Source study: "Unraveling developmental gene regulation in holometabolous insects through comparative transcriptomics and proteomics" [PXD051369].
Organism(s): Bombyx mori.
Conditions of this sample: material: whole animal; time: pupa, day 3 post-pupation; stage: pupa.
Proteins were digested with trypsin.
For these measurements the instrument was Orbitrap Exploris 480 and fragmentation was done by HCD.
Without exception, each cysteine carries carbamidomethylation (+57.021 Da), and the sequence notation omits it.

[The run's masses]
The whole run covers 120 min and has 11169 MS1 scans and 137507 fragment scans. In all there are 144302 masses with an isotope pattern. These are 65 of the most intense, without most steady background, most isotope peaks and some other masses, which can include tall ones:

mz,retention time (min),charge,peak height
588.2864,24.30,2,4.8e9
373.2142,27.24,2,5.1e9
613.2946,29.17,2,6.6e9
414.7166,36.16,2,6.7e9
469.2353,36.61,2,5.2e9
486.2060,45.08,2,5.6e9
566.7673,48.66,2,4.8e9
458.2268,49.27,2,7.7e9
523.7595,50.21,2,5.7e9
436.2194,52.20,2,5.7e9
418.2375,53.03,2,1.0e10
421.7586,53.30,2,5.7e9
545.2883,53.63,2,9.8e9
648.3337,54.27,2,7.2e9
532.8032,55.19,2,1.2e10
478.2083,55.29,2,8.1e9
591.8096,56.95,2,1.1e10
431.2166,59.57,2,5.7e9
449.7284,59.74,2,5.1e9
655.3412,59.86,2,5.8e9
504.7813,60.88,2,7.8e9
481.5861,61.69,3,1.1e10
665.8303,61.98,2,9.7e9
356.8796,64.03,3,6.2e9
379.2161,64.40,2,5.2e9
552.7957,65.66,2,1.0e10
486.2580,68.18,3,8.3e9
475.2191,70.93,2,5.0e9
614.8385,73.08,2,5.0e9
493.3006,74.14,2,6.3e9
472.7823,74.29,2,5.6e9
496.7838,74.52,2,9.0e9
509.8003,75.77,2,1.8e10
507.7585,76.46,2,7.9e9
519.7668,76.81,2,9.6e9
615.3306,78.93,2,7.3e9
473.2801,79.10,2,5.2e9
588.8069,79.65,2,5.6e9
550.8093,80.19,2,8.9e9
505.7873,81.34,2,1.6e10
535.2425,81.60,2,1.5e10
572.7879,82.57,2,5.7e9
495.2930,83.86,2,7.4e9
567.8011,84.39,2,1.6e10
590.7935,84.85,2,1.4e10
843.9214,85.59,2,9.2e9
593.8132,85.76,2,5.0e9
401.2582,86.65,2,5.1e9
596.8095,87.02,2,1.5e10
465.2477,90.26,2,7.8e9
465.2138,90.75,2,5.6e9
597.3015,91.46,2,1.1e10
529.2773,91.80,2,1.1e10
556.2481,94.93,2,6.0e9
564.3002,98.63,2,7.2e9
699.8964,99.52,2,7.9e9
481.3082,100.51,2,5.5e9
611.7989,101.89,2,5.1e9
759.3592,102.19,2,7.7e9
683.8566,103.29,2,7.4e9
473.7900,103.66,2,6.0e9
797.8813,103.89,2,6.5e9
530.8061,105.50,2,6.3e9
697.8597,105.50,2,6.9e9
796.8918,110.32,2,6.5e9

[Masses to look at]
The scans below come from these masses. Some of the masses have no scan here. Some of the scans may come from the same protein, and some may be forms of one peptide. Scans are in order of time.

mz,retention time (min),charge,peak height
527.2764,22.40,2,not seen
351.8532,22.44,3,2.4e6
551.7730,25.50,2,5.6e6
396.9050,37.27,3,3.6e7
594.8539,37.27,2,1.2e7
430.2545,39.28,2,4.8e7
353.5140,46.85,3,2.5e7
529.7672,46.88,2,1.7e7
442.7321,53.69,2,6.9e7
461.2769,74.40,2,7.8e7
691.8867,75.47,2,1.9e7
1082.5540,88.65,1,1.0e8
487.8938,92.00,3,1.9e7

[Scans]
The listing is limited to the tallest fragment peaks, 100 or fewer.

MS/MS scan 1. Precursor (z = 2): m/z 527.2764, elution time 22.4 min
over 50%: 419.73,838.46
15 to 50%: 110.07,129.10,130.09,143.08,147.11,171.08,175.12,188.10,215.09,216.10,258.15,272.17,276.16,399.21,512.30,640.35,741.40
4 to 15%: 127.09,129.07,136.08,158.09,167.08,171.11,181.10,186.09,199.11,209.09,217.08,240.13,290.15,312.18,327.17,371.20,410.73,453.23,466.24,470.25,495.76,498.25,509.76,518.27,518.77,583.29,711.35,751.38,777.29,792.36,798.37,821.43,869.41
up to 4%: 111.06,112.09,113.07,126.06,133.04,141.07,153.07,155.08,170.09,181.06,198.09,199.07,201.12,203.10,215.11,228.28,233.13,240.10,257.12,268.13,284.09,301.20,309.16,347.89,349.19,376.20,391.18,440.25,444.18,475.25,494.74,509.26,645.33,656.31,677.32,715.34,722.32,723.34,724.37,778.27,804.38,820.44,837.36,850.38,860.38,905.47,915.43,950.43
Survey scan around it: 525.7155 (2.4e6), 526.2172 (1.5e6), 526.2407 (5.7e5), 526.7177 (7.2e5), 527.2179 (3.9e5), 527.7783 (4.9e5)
Best hit: NTPTQLSHR
Chance of being right: 0.99
From: Calponin-homology (CH) domain-containing protein (101739139, A0A8R2QWN0)
Peak annotations: 110.07 = immonium H | 112.09 = immonium R-NH3 | 158.09 = y1-NH3 | 171.11 = int. TP-CO | 175.12 = y1 | 181.10 = int. TP-H2O | 188.10 = a2 | 198.09 = b2-H2O | 199.07 = b2-NH3 | 199.11 = int. TP | 201.12 = int. LS | 216.10 = b2 | 309.16 = int. PTQ-H2O | 312.18 = y2 | 327.17 = int. PTQ | 371.20 = y6++ | 399.21 = y3 | 410.73 = y7-H2O++ | 419.73 = y7++ | 440.25 = int. PTQL | 466.24 = int. QLSH | 470.25 = y8++ | 512.30 = y4 | 518.27 = p-H2O++ | 518.77 = p-NH3++ | 640.35 = y5 | 724.37 = b7-H2O | 741.40 = y6 | 820.44 = y7-H2O | 821.43 = y7-NH3 | 838.46 = y7

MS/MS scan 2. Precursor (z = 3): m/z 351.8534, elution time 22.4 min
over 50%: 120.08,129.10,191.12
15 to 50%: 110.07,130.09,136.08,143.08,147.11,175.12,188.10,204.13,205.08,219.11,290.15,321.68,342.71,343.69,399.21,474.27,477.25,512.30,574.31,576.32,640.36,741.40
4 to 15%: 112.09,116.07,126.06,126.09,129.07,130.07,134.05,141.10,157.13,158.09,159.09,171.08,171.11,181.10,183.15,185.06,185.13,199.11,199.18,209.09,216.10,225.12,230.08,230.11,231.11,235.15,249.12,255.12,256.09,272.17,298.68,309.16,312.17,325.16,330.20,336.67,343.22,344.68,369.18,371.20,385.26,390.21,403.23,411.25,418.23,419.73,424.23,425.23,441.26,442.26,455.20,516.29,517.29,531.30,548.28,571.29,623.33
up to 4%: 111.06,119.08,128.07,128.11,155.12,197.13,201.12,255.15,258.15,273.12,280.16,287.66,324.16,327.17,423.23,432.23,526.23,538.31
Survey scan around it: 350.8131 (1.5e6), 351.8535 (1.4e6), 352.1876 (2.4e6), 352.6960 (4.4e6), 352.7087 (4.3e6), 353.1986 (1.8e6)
Same neutral mass as scan 1, in a different charge state and at about the same time. Recurring here: that scan's b2, y1, y3, y4, y5, y6, y6++ and y7++.
Best hit: NTPTQLSHR
Chance of being right: 0.99
From: Calponin-homology (CH) domain-containing protein (101739139, A0A8R2QWN0)
Peak annotations: 110.07 = immonium H | 112.09 = immonium R-NH3 | 158.09 = y1-NH3 | 175.12 = y1 | 188.10 = a2 | 216.10 = b2 | 280.16 = y7+++ | 371.20 = y6++ | 399.21 = y3 | 419.73 = y7++ | 512.30 = y4 | 623.33 = y5-NH3 | 640.36 = y5 | 741.40 = y6

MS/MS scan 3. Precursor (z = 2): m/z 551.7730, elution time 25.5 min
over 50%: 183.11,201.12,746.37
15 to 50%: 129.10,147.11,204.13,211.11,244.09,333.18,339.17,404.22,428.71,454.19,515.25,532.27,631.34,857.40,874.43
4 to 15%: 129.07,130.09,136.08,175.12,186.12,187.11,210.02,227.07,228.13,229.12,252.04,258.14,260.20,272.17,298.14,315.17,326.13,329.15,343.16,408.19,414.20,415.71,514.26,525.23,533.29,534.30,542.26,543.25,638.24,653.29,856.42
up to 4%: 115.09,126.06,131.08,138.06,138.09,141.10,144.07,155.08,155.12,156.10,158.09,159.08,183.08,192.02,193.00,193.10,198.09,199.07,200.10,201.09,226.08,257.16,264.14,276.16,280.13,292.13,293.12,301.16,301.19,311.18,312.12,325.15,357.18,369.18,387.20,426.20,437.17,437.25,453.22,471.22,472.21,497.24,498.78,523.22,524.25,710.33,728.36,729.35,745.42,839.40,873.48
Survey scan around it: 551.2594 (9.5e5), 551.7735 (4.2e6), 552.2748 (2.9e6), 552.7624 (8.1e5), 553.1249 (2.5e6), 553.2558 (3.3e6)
Best hit: EVQDVQAEGK
Chance of being right: 0.99
From: Calponin-homology (CH) domain-containing protein (101739139, A0A8R2QWN0)
Peak annotations: 129.10 = y1-H2O | 130.09 = y1-NH3 | 147.11 = y1 | 186.12 = y2-H2O | 187.11 = y2-NH3 | 200.10 = int. QA | 201.09 = int. AE | 201.12 = a2 | 204.13 = y2 | 211.11 = b2-H2O | 228.13 = int. VQ | 229.12 = b2 | 244.09 = int. QD | 315.17 = y3-H2O | 329.15 = int. QAE | 333.18 = y3 | 339.17 = b3-H2O | 343.16 = int. VQD | 357.18 = b3 | 404.22 = y4 | 414.20 = int. DVQA | 428.71 = y8-H2O++ | 454.19 = b4-H2O | 471.22 = int. QDVQ | 514.26 = y5-H2O | 515.25 = y5-NH3 | 532.27 = y5 | 631.34 = y6 | 728.36 = y7-H2O | 746.37 = y7 | 856.42 = y8-H2O | 857.40 = y8-NH3 | 874.43 = y8

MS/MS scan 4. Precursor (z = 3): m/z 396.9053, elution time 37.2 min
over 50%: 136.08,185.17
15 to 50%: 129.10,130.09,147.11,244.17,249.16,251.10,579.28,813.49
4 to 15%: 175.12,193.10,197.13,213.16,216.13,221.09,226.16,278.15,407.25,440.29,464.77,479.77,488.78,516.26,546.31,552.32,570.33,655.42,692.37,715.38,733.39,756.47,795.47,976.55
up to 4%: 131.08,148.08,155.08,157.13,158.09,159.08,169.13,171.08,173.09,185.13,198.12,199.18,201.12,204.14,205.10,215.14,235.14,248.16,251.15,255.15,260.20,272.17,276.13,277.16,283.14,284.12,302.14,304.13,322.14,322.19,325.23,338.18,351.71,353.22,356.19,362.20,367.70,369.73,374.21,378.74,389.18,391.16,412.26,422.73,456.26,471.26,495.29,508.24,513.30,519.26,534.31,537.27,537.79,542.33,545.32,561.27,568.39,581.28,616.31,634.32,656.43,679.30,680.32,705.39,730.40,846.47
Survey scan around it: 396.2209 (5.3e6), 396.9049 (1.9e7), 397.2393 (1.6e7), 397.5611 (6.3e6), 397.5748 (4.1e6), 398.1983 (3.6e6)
Best hit: VLYGTSKPVPK
Chance of being right: 0.99
From: Calponin-homology (CH) domain-containing protein (101739139, A0A8R2QWN0)
Peak annotations: 129.10 = y1-H2O | 130.09 = y1-NH3 | 131.08 = int. GT-CO | 136.08 = immonium Y | 147.11 = y1 | 159.08 = int. GT | 169.13 = int. PV-CO | 185.17 = a2 | 193.10 = int. YG-CO | 197.13 = int. PV | 198.12 = int. SK-H2O | 213.16 = b2 | 216.13 = int. SK | 221.09 = int. YG | 226.16 = y2-H2O | 244.17 = y2 | 249.16 = int. LY-CO | 277.16 = int. LY | 304.13 = int. YGT-H2O | 322.14 = int. YGT | 325.23 = y3-H2O | 369.73 = y7-H2O++ | 374.21 = int. GTSK | 378.74 = y7++ | 407.25 = y8++ | 412.26 = int. SKPV | 440.29 = y4 | 479.77 = y9-H2O++ | 488.78 = y9++ | 545.32 = y10++ | 568.39 = y5 | 655.42 = y6 | 756.47 = y7 | 795.47 = y8-H2O | 813.49 = y8 | 846.47 = b8 | 976.55 = y9

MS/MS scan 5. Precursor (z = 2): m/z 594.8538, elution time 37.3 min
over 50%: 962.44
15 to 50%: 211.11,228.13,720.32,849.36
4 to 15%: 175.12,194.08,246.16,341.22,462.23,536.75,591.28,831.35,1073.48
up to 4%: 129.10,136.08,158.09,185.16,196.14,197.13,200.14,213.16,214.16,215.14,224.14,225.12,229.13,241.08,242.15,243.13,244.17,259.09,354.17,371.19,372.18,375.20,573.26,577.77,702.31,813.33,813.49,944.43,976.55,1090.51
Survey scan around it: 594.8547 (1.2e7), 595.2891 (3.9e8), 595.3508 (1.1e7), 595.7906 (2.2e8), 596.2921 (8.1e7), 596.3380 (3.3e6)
Same neutral mass as scan 4, in a different charge state and at about the same time. The peaks in common include that scan's b2, y2, y8 and y9.
Best hit: VLYGTSKPVPK
Chance of being right: 0.90
From: Calponin-homology (CH) domain-containing protein (101739139, A0A8R2QWN0)
Peak annotations: 129.10 = y1-H2O | 136.08 = immonium Y | 185.16 = a2 | 213.16 = b2 | 244.17 = y2 | 813.49 = y8 | 976.55 = y9
Likely also present: VQLEEESEAR (2+, m/z 595.29): 175.12 = y1 | 228.13 = b2 | 246.16 = y2 | 341.22 = b3 | 375.20 = y3 | 462.23 = y4 | 591.28 = y5 | 720.32 = y6 | 849.36 = y7 | 962.44 = y8 | 1090.51 = y9

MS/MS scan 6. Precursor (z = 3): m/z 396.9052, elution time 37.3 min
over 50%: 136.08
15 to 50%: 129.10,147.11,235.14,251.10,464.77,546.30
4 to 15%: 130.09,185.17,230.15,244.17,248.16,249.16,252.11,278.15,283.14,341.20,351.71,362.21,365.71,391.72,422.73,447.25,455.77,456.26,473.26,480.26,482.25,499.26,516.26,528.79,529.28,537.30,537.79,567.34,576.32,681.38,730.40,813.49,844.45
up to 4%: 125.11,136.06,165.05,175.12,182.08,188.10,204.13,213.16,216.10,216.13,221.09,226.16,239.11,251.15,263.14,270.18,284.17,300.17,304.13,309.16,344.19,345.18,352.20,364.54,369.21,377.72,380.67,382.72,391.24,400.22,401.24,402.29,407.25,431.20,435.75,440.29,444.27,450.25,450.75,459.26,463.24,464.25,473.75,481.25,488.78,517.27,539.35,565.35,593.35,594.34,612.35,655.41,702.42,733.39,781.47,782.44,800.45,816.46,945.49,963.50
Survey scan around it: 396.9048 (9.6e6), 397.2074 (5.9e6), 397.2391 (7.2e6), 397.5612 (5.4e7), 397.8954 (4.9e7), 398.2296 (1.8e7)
Same precursor as scan 4 and at about the same time. The peaks in common include that scan's b2, y1, y2, y4, y6, y8, y8++ and y9++.
Best hit: VLYGTSKPVPK
Chance of being right: 0.98
From: Calponin-homology (CH) domain-containing protein (101739139, A0A8R2QWN0)
Peak annotations: 129.10 = y1-H2O | 130.09 = y1-NH3 | 136.08 = immonium Y | 147.11 = y1 | 185.17 = a2 | 213.16 = b2 | 226.16 = y2-H2O | 244.17 = y2 | 407.25 = y8++ | 440.29 = y4 | 480.26 = y9-NH3++ | 488.78 = y9++ | 655.41 = y6 | 813.49 = y8

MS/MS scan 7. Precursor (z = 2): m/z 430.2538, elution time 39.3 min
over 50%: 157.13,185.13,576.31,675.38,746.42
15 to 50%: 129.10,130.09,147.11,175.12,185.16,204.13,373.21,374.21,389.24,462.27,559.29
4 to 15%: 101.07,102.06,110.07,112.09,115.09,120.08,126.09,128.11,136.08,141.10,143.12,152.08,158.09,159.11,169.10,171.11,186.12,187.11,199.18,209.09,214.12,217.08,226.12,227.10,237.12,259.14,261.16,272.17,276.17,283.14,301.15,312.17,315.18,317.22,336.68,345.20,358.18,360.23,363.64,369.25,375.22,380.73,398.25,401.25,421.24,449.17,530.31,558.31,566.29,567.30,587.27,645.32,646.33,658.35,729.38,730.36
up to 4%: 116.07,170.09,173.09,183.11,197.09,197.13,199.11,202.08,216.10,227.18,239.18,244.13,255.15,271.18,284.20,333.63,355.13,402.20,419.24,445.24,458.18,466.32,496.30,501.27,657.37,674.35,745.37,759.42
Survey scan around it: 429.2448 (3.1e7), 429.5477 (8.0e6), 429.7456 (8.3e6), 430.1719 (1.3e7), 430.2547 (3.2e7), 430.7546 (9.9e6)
Best hit: LAVNSVTR
Chance of being right: 0.99
From: Translin (Q2F5K2)
Peak annotations: 112.09 = immonium R-NH3 | 143.12 = int. AV-CO | 157.13 = a2 | 158.09 = y1-NH3 | 159.11 = int. SV-CO | 169.10 = int. SV-H2O | 171.11 = int. AV | 175.12 = y1 | 185.13 = b2 | 186.12 = int. VN-CO | 187.11 = int. SV | 202.08 = int. NS | 214.12 = int. VN | 259.14 = y2-NH3 | 276.17 = y2 | 283.14 = int. VNS-H2O | 284.20 = b3 | 301.15 = int. VNS | 402.20 = int. NSVT | 445.24 = y4-NH3 | 462.27 = y4 | 558.31 = y5-H2O | 559.29 = y5-NH3 | 576.31 = y5 | 657.37 = y6-H2O | 658.35 = y6-NH3 | 675.38 = y6 | 746.42 = y7

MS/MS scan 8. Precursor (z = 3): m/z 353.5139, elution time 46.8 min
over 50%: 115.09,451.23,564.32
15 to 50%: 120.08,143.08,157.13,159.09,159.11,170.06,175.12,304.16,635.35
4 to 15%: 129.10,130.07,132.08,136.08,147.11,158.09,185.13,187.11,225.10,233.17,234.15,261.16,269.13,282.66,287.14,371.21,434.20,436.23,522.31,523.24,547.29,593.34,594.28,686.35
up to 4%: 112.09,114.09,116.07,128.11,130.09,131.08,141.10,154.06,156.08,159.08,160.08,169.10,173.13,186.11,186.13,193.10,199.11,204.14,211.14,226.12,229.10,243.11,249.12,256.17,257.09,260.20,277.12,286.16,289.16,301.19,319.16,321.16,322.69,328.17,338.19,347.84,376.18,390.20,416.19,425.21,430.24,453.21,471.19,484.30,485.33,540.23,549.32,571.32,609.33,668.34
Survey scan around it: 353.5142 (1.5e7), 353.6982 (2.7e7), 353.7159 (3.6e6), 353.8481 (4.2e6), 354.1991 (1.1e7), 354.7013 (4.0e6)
Best hit: WSVDSIHSK
Chance of being right: 0.90
From: Calponin-homology (CH) domain-containing protein (101739139, A0A8R2QWN0)
Peak annotations: 129.10 = y1-H2O | 130.09 = y1-NH3 | 147.11 = y1 | 159.09 = immonium W | 186.11 = y3++ | 234.15 = y2 | 347.84 = p-NH3+++ | 371.21 = y3 | 571.32 = y5 | 668.34 = y6-H2O | 686.35 = y6

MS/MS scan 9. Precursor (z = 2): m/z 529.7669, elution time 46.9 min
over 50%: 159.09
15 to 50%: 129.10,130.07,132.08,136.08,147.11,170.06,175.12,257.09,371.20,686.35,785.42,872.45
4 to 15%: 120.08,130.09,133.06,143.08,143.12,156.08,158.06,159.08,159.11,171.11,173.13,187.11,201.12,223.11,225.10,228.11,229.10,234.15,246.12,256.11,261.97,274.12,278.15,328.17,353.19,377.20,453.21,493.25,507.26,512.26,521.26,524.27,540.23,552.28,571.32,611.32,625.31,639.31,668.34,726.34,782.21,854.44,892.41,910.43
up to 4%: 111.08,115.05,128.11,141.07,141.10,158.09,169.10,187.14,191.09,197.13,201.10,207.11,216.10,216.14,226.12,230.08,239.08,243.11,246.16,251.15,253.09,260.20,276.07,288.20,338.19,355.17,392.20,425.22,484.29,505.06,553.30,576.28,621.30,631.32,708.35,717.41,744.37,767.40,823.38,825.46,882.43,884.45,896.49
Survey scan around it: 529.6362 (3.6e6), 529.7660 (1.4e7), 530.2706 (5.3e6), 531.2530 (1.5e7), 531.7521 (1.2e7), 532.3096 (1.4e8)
The same neutral mass as scan 8, at another charge and at about the same time. The peaks in common include that scan's y1, y2, y3, y5 and y6.
Best hit: WSVDSIHSK
Chance of being right: 0.99
From: Calponin-homology (CH) domain-containing protein (101739139, A0A8R2QWN0)
Peak annotations: 129.10 = y1-H2O | 130.09 = y1-NH3 | 147.11 = y1 | 159.09 = immonium W | 159.11 = int. SV-CO | 169.10 = int. SV-H2O | 173.13 = int. SI-CO | 187.11 = int. SV | 201.12 = int. SI | 216.14 = y2-H2O | 225.10 = int. HS | 234.15 = y2 | 246.12 = a2 | 251.15 = int. IH | 256.11 = b2-H2O | 274.12 = b2 | 353.19 = y3-H2O | 355.17 = b3-H2O | 371.20 = y3 | 425.22 = int. SIHS | 453.21 = int. DSIH | 484.29 = y4 | 521.26 = p-NH3++ | 571.32 = y5 | 668.34 = y6-H2O | 686.35 = y6 | 767.40 = y7-H2O | 785.42 = y7 | 854.44 = y8-H2O | 872.45 = y8

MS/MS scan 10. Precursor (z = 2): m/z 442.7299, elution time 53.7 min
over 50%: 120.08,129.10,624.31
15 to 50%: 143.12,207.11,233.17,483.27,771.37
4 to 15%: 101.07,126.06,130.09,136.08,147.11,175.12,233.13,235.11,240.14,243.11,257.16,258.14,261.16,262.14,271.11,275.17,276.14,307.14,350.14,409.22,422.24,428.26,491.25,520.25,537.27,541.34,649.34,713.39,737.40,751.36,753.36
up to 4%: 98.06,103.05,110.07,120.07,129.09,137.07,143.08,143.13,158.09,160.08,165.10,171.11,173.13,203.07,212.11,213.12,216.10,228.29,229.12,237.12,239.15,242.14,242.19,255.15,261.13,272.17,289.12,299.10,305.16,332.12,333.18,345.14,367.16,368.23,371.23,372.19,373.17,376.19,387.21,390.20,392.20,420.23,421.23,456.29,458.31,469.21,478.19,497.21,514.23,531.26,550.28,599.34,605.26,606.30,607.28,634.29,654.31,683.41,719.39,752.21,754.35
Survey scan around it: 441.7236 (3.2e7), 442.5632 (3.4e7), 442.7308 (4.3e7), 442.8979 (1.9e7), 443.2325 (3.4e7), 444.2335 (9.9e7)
Best hit: IFSDFQK
Chance of being right: 0.95
From: Translin (Q2F5K2)
Peak annotations: 101.07 = immonium Q | 120.08 = immonium F | 129.10 = y1-H2O | 130.09 = y1-NH3 | 147.11 = y1 | 203.07 = int. SD | 207.11 = int. FS-CO | 233.17 = a2 | 235.11 = int. FS | 257.16 = y2-H2O | 258.14 = y2-NH3 | 261.16 = b2 | 275.17 = y2 | 276.14 = int. FQ | 332.12 = int. FSD-H2O | 350.14 = int. FSD | 422.24 = y3 | 478.19 = int. SDFQ | 497.21 = int. FSDF | 537.27 = y4 | 606.30 = y5-H2O | 607.28 = y5-NH3 | 624.31 = y5 | 753.36 = y6-H2O | 754.35 = y6-NH3 | 771.37 = y6

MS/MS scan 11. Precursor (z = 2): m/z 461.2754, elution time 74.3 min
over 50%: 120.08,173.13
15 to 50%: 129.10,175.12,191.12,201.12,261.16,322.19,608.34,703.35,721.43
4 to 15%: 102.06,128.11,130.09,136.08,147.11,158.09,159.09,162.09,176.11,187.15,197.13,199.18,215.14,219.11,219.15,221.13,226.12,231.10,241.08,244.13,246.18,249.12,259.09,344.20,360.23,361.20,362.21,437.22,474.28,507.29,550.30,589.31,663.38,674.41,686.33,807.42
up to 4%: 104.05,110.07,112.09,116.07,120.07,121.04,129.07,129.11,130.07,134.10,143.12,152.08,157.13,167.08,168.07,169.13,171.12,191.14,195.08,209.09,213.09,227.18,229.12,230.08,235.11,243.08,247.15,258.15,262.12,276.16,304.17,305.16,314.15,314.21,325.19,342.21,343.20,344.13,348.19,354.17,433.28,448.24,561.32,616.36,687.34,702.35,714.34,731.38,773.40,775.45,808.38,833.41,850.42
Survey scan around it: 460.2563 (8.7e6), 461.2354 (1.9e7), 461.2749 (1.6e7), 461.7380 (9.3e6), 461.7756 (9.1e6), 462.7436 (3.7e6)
Best hit: SLITFVNK
Chance of being right: 0.90
From: Calponin-homology (CH) domain-containing protein (101739139, A0A8R2QWN0)
Peak annotations: 120.08 = immonium F | 129.10 = y1-H2O | 130.09 = y1-NH3 | 147.11 = y1 | 173.13 = a2 | 187.15 = int. IT-CO | 197.13 = int. IT-H2O | 199.18 = int. LI-CO | 201.12 = b2 | 215.14 = int. IT | 219.15 = int. FV-CO | 221.13 = int. TF-CO | 227.18 = int. LI | 244.13 = y2-NH3 | 247.15 = int. FV | 249.12 = int. TF | 261.16 = y2 | 314.21 = b3 | 342.21 = y3-H2O | 348.19 = int. TFV | 360.23 = y3 | 362.21 = int. ITF | 507.29 = y4 | 608.34 = y5 | 721.43 = y6

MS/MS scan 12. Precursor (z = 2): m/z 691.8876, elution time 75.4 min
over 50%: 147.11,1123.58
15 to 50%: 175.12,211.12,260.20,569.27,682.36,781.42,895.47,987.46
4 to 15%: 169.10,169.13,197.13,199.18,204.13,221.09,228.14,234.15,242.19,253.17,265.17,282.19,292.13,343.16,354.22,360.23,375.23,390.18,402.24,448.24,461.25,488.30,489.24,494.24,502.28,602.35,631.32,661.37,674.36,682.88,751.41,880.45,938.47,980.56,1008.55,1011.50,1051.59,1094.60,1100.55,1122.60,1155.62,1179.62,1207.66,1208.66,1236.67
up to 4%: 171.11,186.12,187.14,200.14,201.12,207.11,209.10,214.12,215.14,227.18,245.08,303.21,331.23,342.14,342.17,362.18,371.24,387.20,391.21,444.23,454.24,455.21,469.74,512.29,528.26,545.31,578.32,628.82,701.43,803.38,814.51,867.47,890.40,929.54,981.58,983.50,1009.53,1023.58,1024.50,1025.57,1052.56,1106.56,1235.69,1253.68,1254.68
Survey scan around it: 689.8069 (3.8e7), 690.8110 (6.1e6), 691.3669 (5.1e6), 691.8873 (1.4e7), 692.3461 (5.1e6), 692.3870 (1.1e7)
Best hit: ARPEDIVNLDLK
Chance of being right: 0.99
From: Calponin-homology (CH) domain-containing protein (101739139, A0A8R2QWN0)
Peak annotations: 147.11 = y1 | 186.12 = int. VN-CO | 211.12 = b2-NH3 | 214.12 = int. VN | 228.14 = b2 | 242.19 = y2-H2O | 245.08 = int. ED | 260.20 = y2 | 343.16 = int. NLD | 375.23 = y3 | 391.21 = b7++ | 448.24 = b8++ | 454.24 = b4 | 455.21 = int. PEDI | 569.27 = b5 | 578.32 = y10++ | 602.35 = y5 | 682.36 = b6 | 682.88 = p-H2O++ | 701.43 = y6 | 781.42 = b7 | 814.51 = y7 | 867.47 = a8 | 895.47 = b8 | 929.54 = y8 | 980.56 = a9 | 1008.55 = b9 | 1106.56 = b10-NH3 | 1123.58 = b10 | 1155.62 = y10 | 1208.66 = a11 | 1236.67 = b11

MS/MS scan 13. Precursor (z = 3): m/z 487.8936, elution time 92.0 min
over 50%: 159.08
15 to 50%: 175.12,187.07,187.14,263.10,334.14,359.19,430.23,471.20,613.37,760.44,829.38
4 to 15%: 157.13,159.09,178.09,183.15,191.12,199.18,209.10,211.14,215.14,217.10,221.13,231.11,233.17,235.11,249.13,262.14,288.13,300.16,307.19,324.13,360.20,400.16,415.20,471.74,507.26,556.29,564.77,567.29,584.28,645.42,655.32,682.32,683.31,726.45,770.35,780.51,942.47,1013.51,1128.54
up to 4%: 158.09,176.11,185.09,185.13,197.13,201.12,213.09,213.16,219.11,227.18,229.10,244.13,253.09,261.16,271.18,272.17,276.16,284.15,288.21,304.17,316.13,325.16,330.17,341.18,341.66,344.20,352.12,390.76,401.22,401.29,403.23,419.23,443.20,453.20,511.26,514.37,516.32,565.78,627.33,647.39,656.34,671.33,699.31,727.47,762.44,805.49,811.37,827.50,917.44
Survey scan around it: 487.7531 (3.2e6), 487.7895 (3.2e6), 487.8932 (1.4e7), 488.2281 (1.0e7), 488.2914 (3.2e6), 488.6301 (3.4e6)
Best hit: DAFDALFDHAPDK
Chance of being right: 0.99
From: Calponin-homology (CH) domain-containing protein (101739139, A0A8R2QWN0)
Peak annotations: 157.13 = int. AL-CO | 159.08 = a2 | 185.09 = int. PD-CO | 185.13 = int. AL | 187.07 = b2 | 191.12 = int. AF-CO | 209.10 = int. HA | 213.09 = int. PD | 219.11 = int. AF | 233.17 = int. LF-CO | 235.11 = int. FD-CO | 244.13 = y2-H2O | 253.09 = int. DH | 261.16 = int. LF | 262.14 = y2 | 263.10 = int. FD | 284.15 = y5++ | 300.16 = int. DAL | 316.13 = b3-H2O | 324.13 = int. DHA | 334.14 = b3 | 341.18 = y3-H2O | 341.66 = y6++ | 359.19 = y3 | 400.16 = int. FDH | 415.20 = y7++ | 430.23 = y4 | 471.20 = int. FDHA | 471.74 = y8++ | 507.26 = y9++ | 564.77 = y10++ | 567.29 = y5 | 682.32 = y6 | 811.37 = y7-H2O | 829.38 = y7 | 942.47 = y8 | 1013.51 = y9 | 1128.54 = y10
Likely also present: TIDMILIR (2+, m/z 487.79): 175.12 = y1 | 215.14 = b2 | 288.21 = y2 | 330.17 = b3 | 514.37 = y4 | 645.42 = y5 | 760.44 = y6

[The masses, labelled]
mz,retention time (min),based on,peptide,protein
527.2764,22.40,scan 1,NTPTQLSHR,Calponin-homology (CH) domain-containing protein (A0A8R2QWN0)
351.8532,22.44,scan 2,NTPTQLSHR,Calponin-homology (CH) domain-containing protein (A0A8R2QWN0)
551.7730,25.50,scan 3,EVQDVQAEGK,Calponin-homology (CH) domain-containing protein (A0A8R2QWN0)
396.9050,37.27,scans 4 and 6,VLYGTSKPVPK,Calponin-homology (CH) domain-containing protein (A0A8R2QWN0)
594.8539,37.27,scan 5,VLYGTSKPVPK,Calponin-homology (CH) domain-containing protein (A0A8R2QWN0)
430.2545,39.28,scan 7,LAVNSVTR,Translin (Q2F5K2)
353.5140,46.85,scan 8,WSVDSIHSK,Calponin-homology (CH) domain-containing protein (A0A8R2QWN0)
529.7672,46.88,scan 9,WSVDSIHSK,Calponin-homology (CH) domain-containing protein (A0A8R2QWN0)
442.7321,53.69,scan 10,IFSDFQK,Translin (Q2F5K2)
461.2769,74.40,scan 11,SLITFVNK,Calponin-homology (CH) domain-containing protein (A0A8R2QWN0)
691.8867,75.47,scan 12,ARPEDIVNLDLK,Calponin-homology (CH) domain-containing protein (A0A8R2QWN0)
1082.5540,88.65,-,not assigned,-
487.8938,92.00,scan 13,DAFDALFDHAPDK,Calponin-homology (CH) domain-containing protein (A0A8R2QWN0)

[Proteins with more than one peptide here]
- Scans 1, 2, 3, 4, 5, 6, 8, 9, 11, 12 and 13: 7 peptides of Calponin-homology (CH) domain-containing protein (101739139, A0A8R2QWN0). These scans cover residues 38-47, 160-179, 215-223, 243-255, 262-269 and 339-350 of its 367 residues.
- Scans 7 and 10: 2 peptides of Translin (Q2F5K2). These scans cover residues 10-16 and 157-164 of its 235 residues.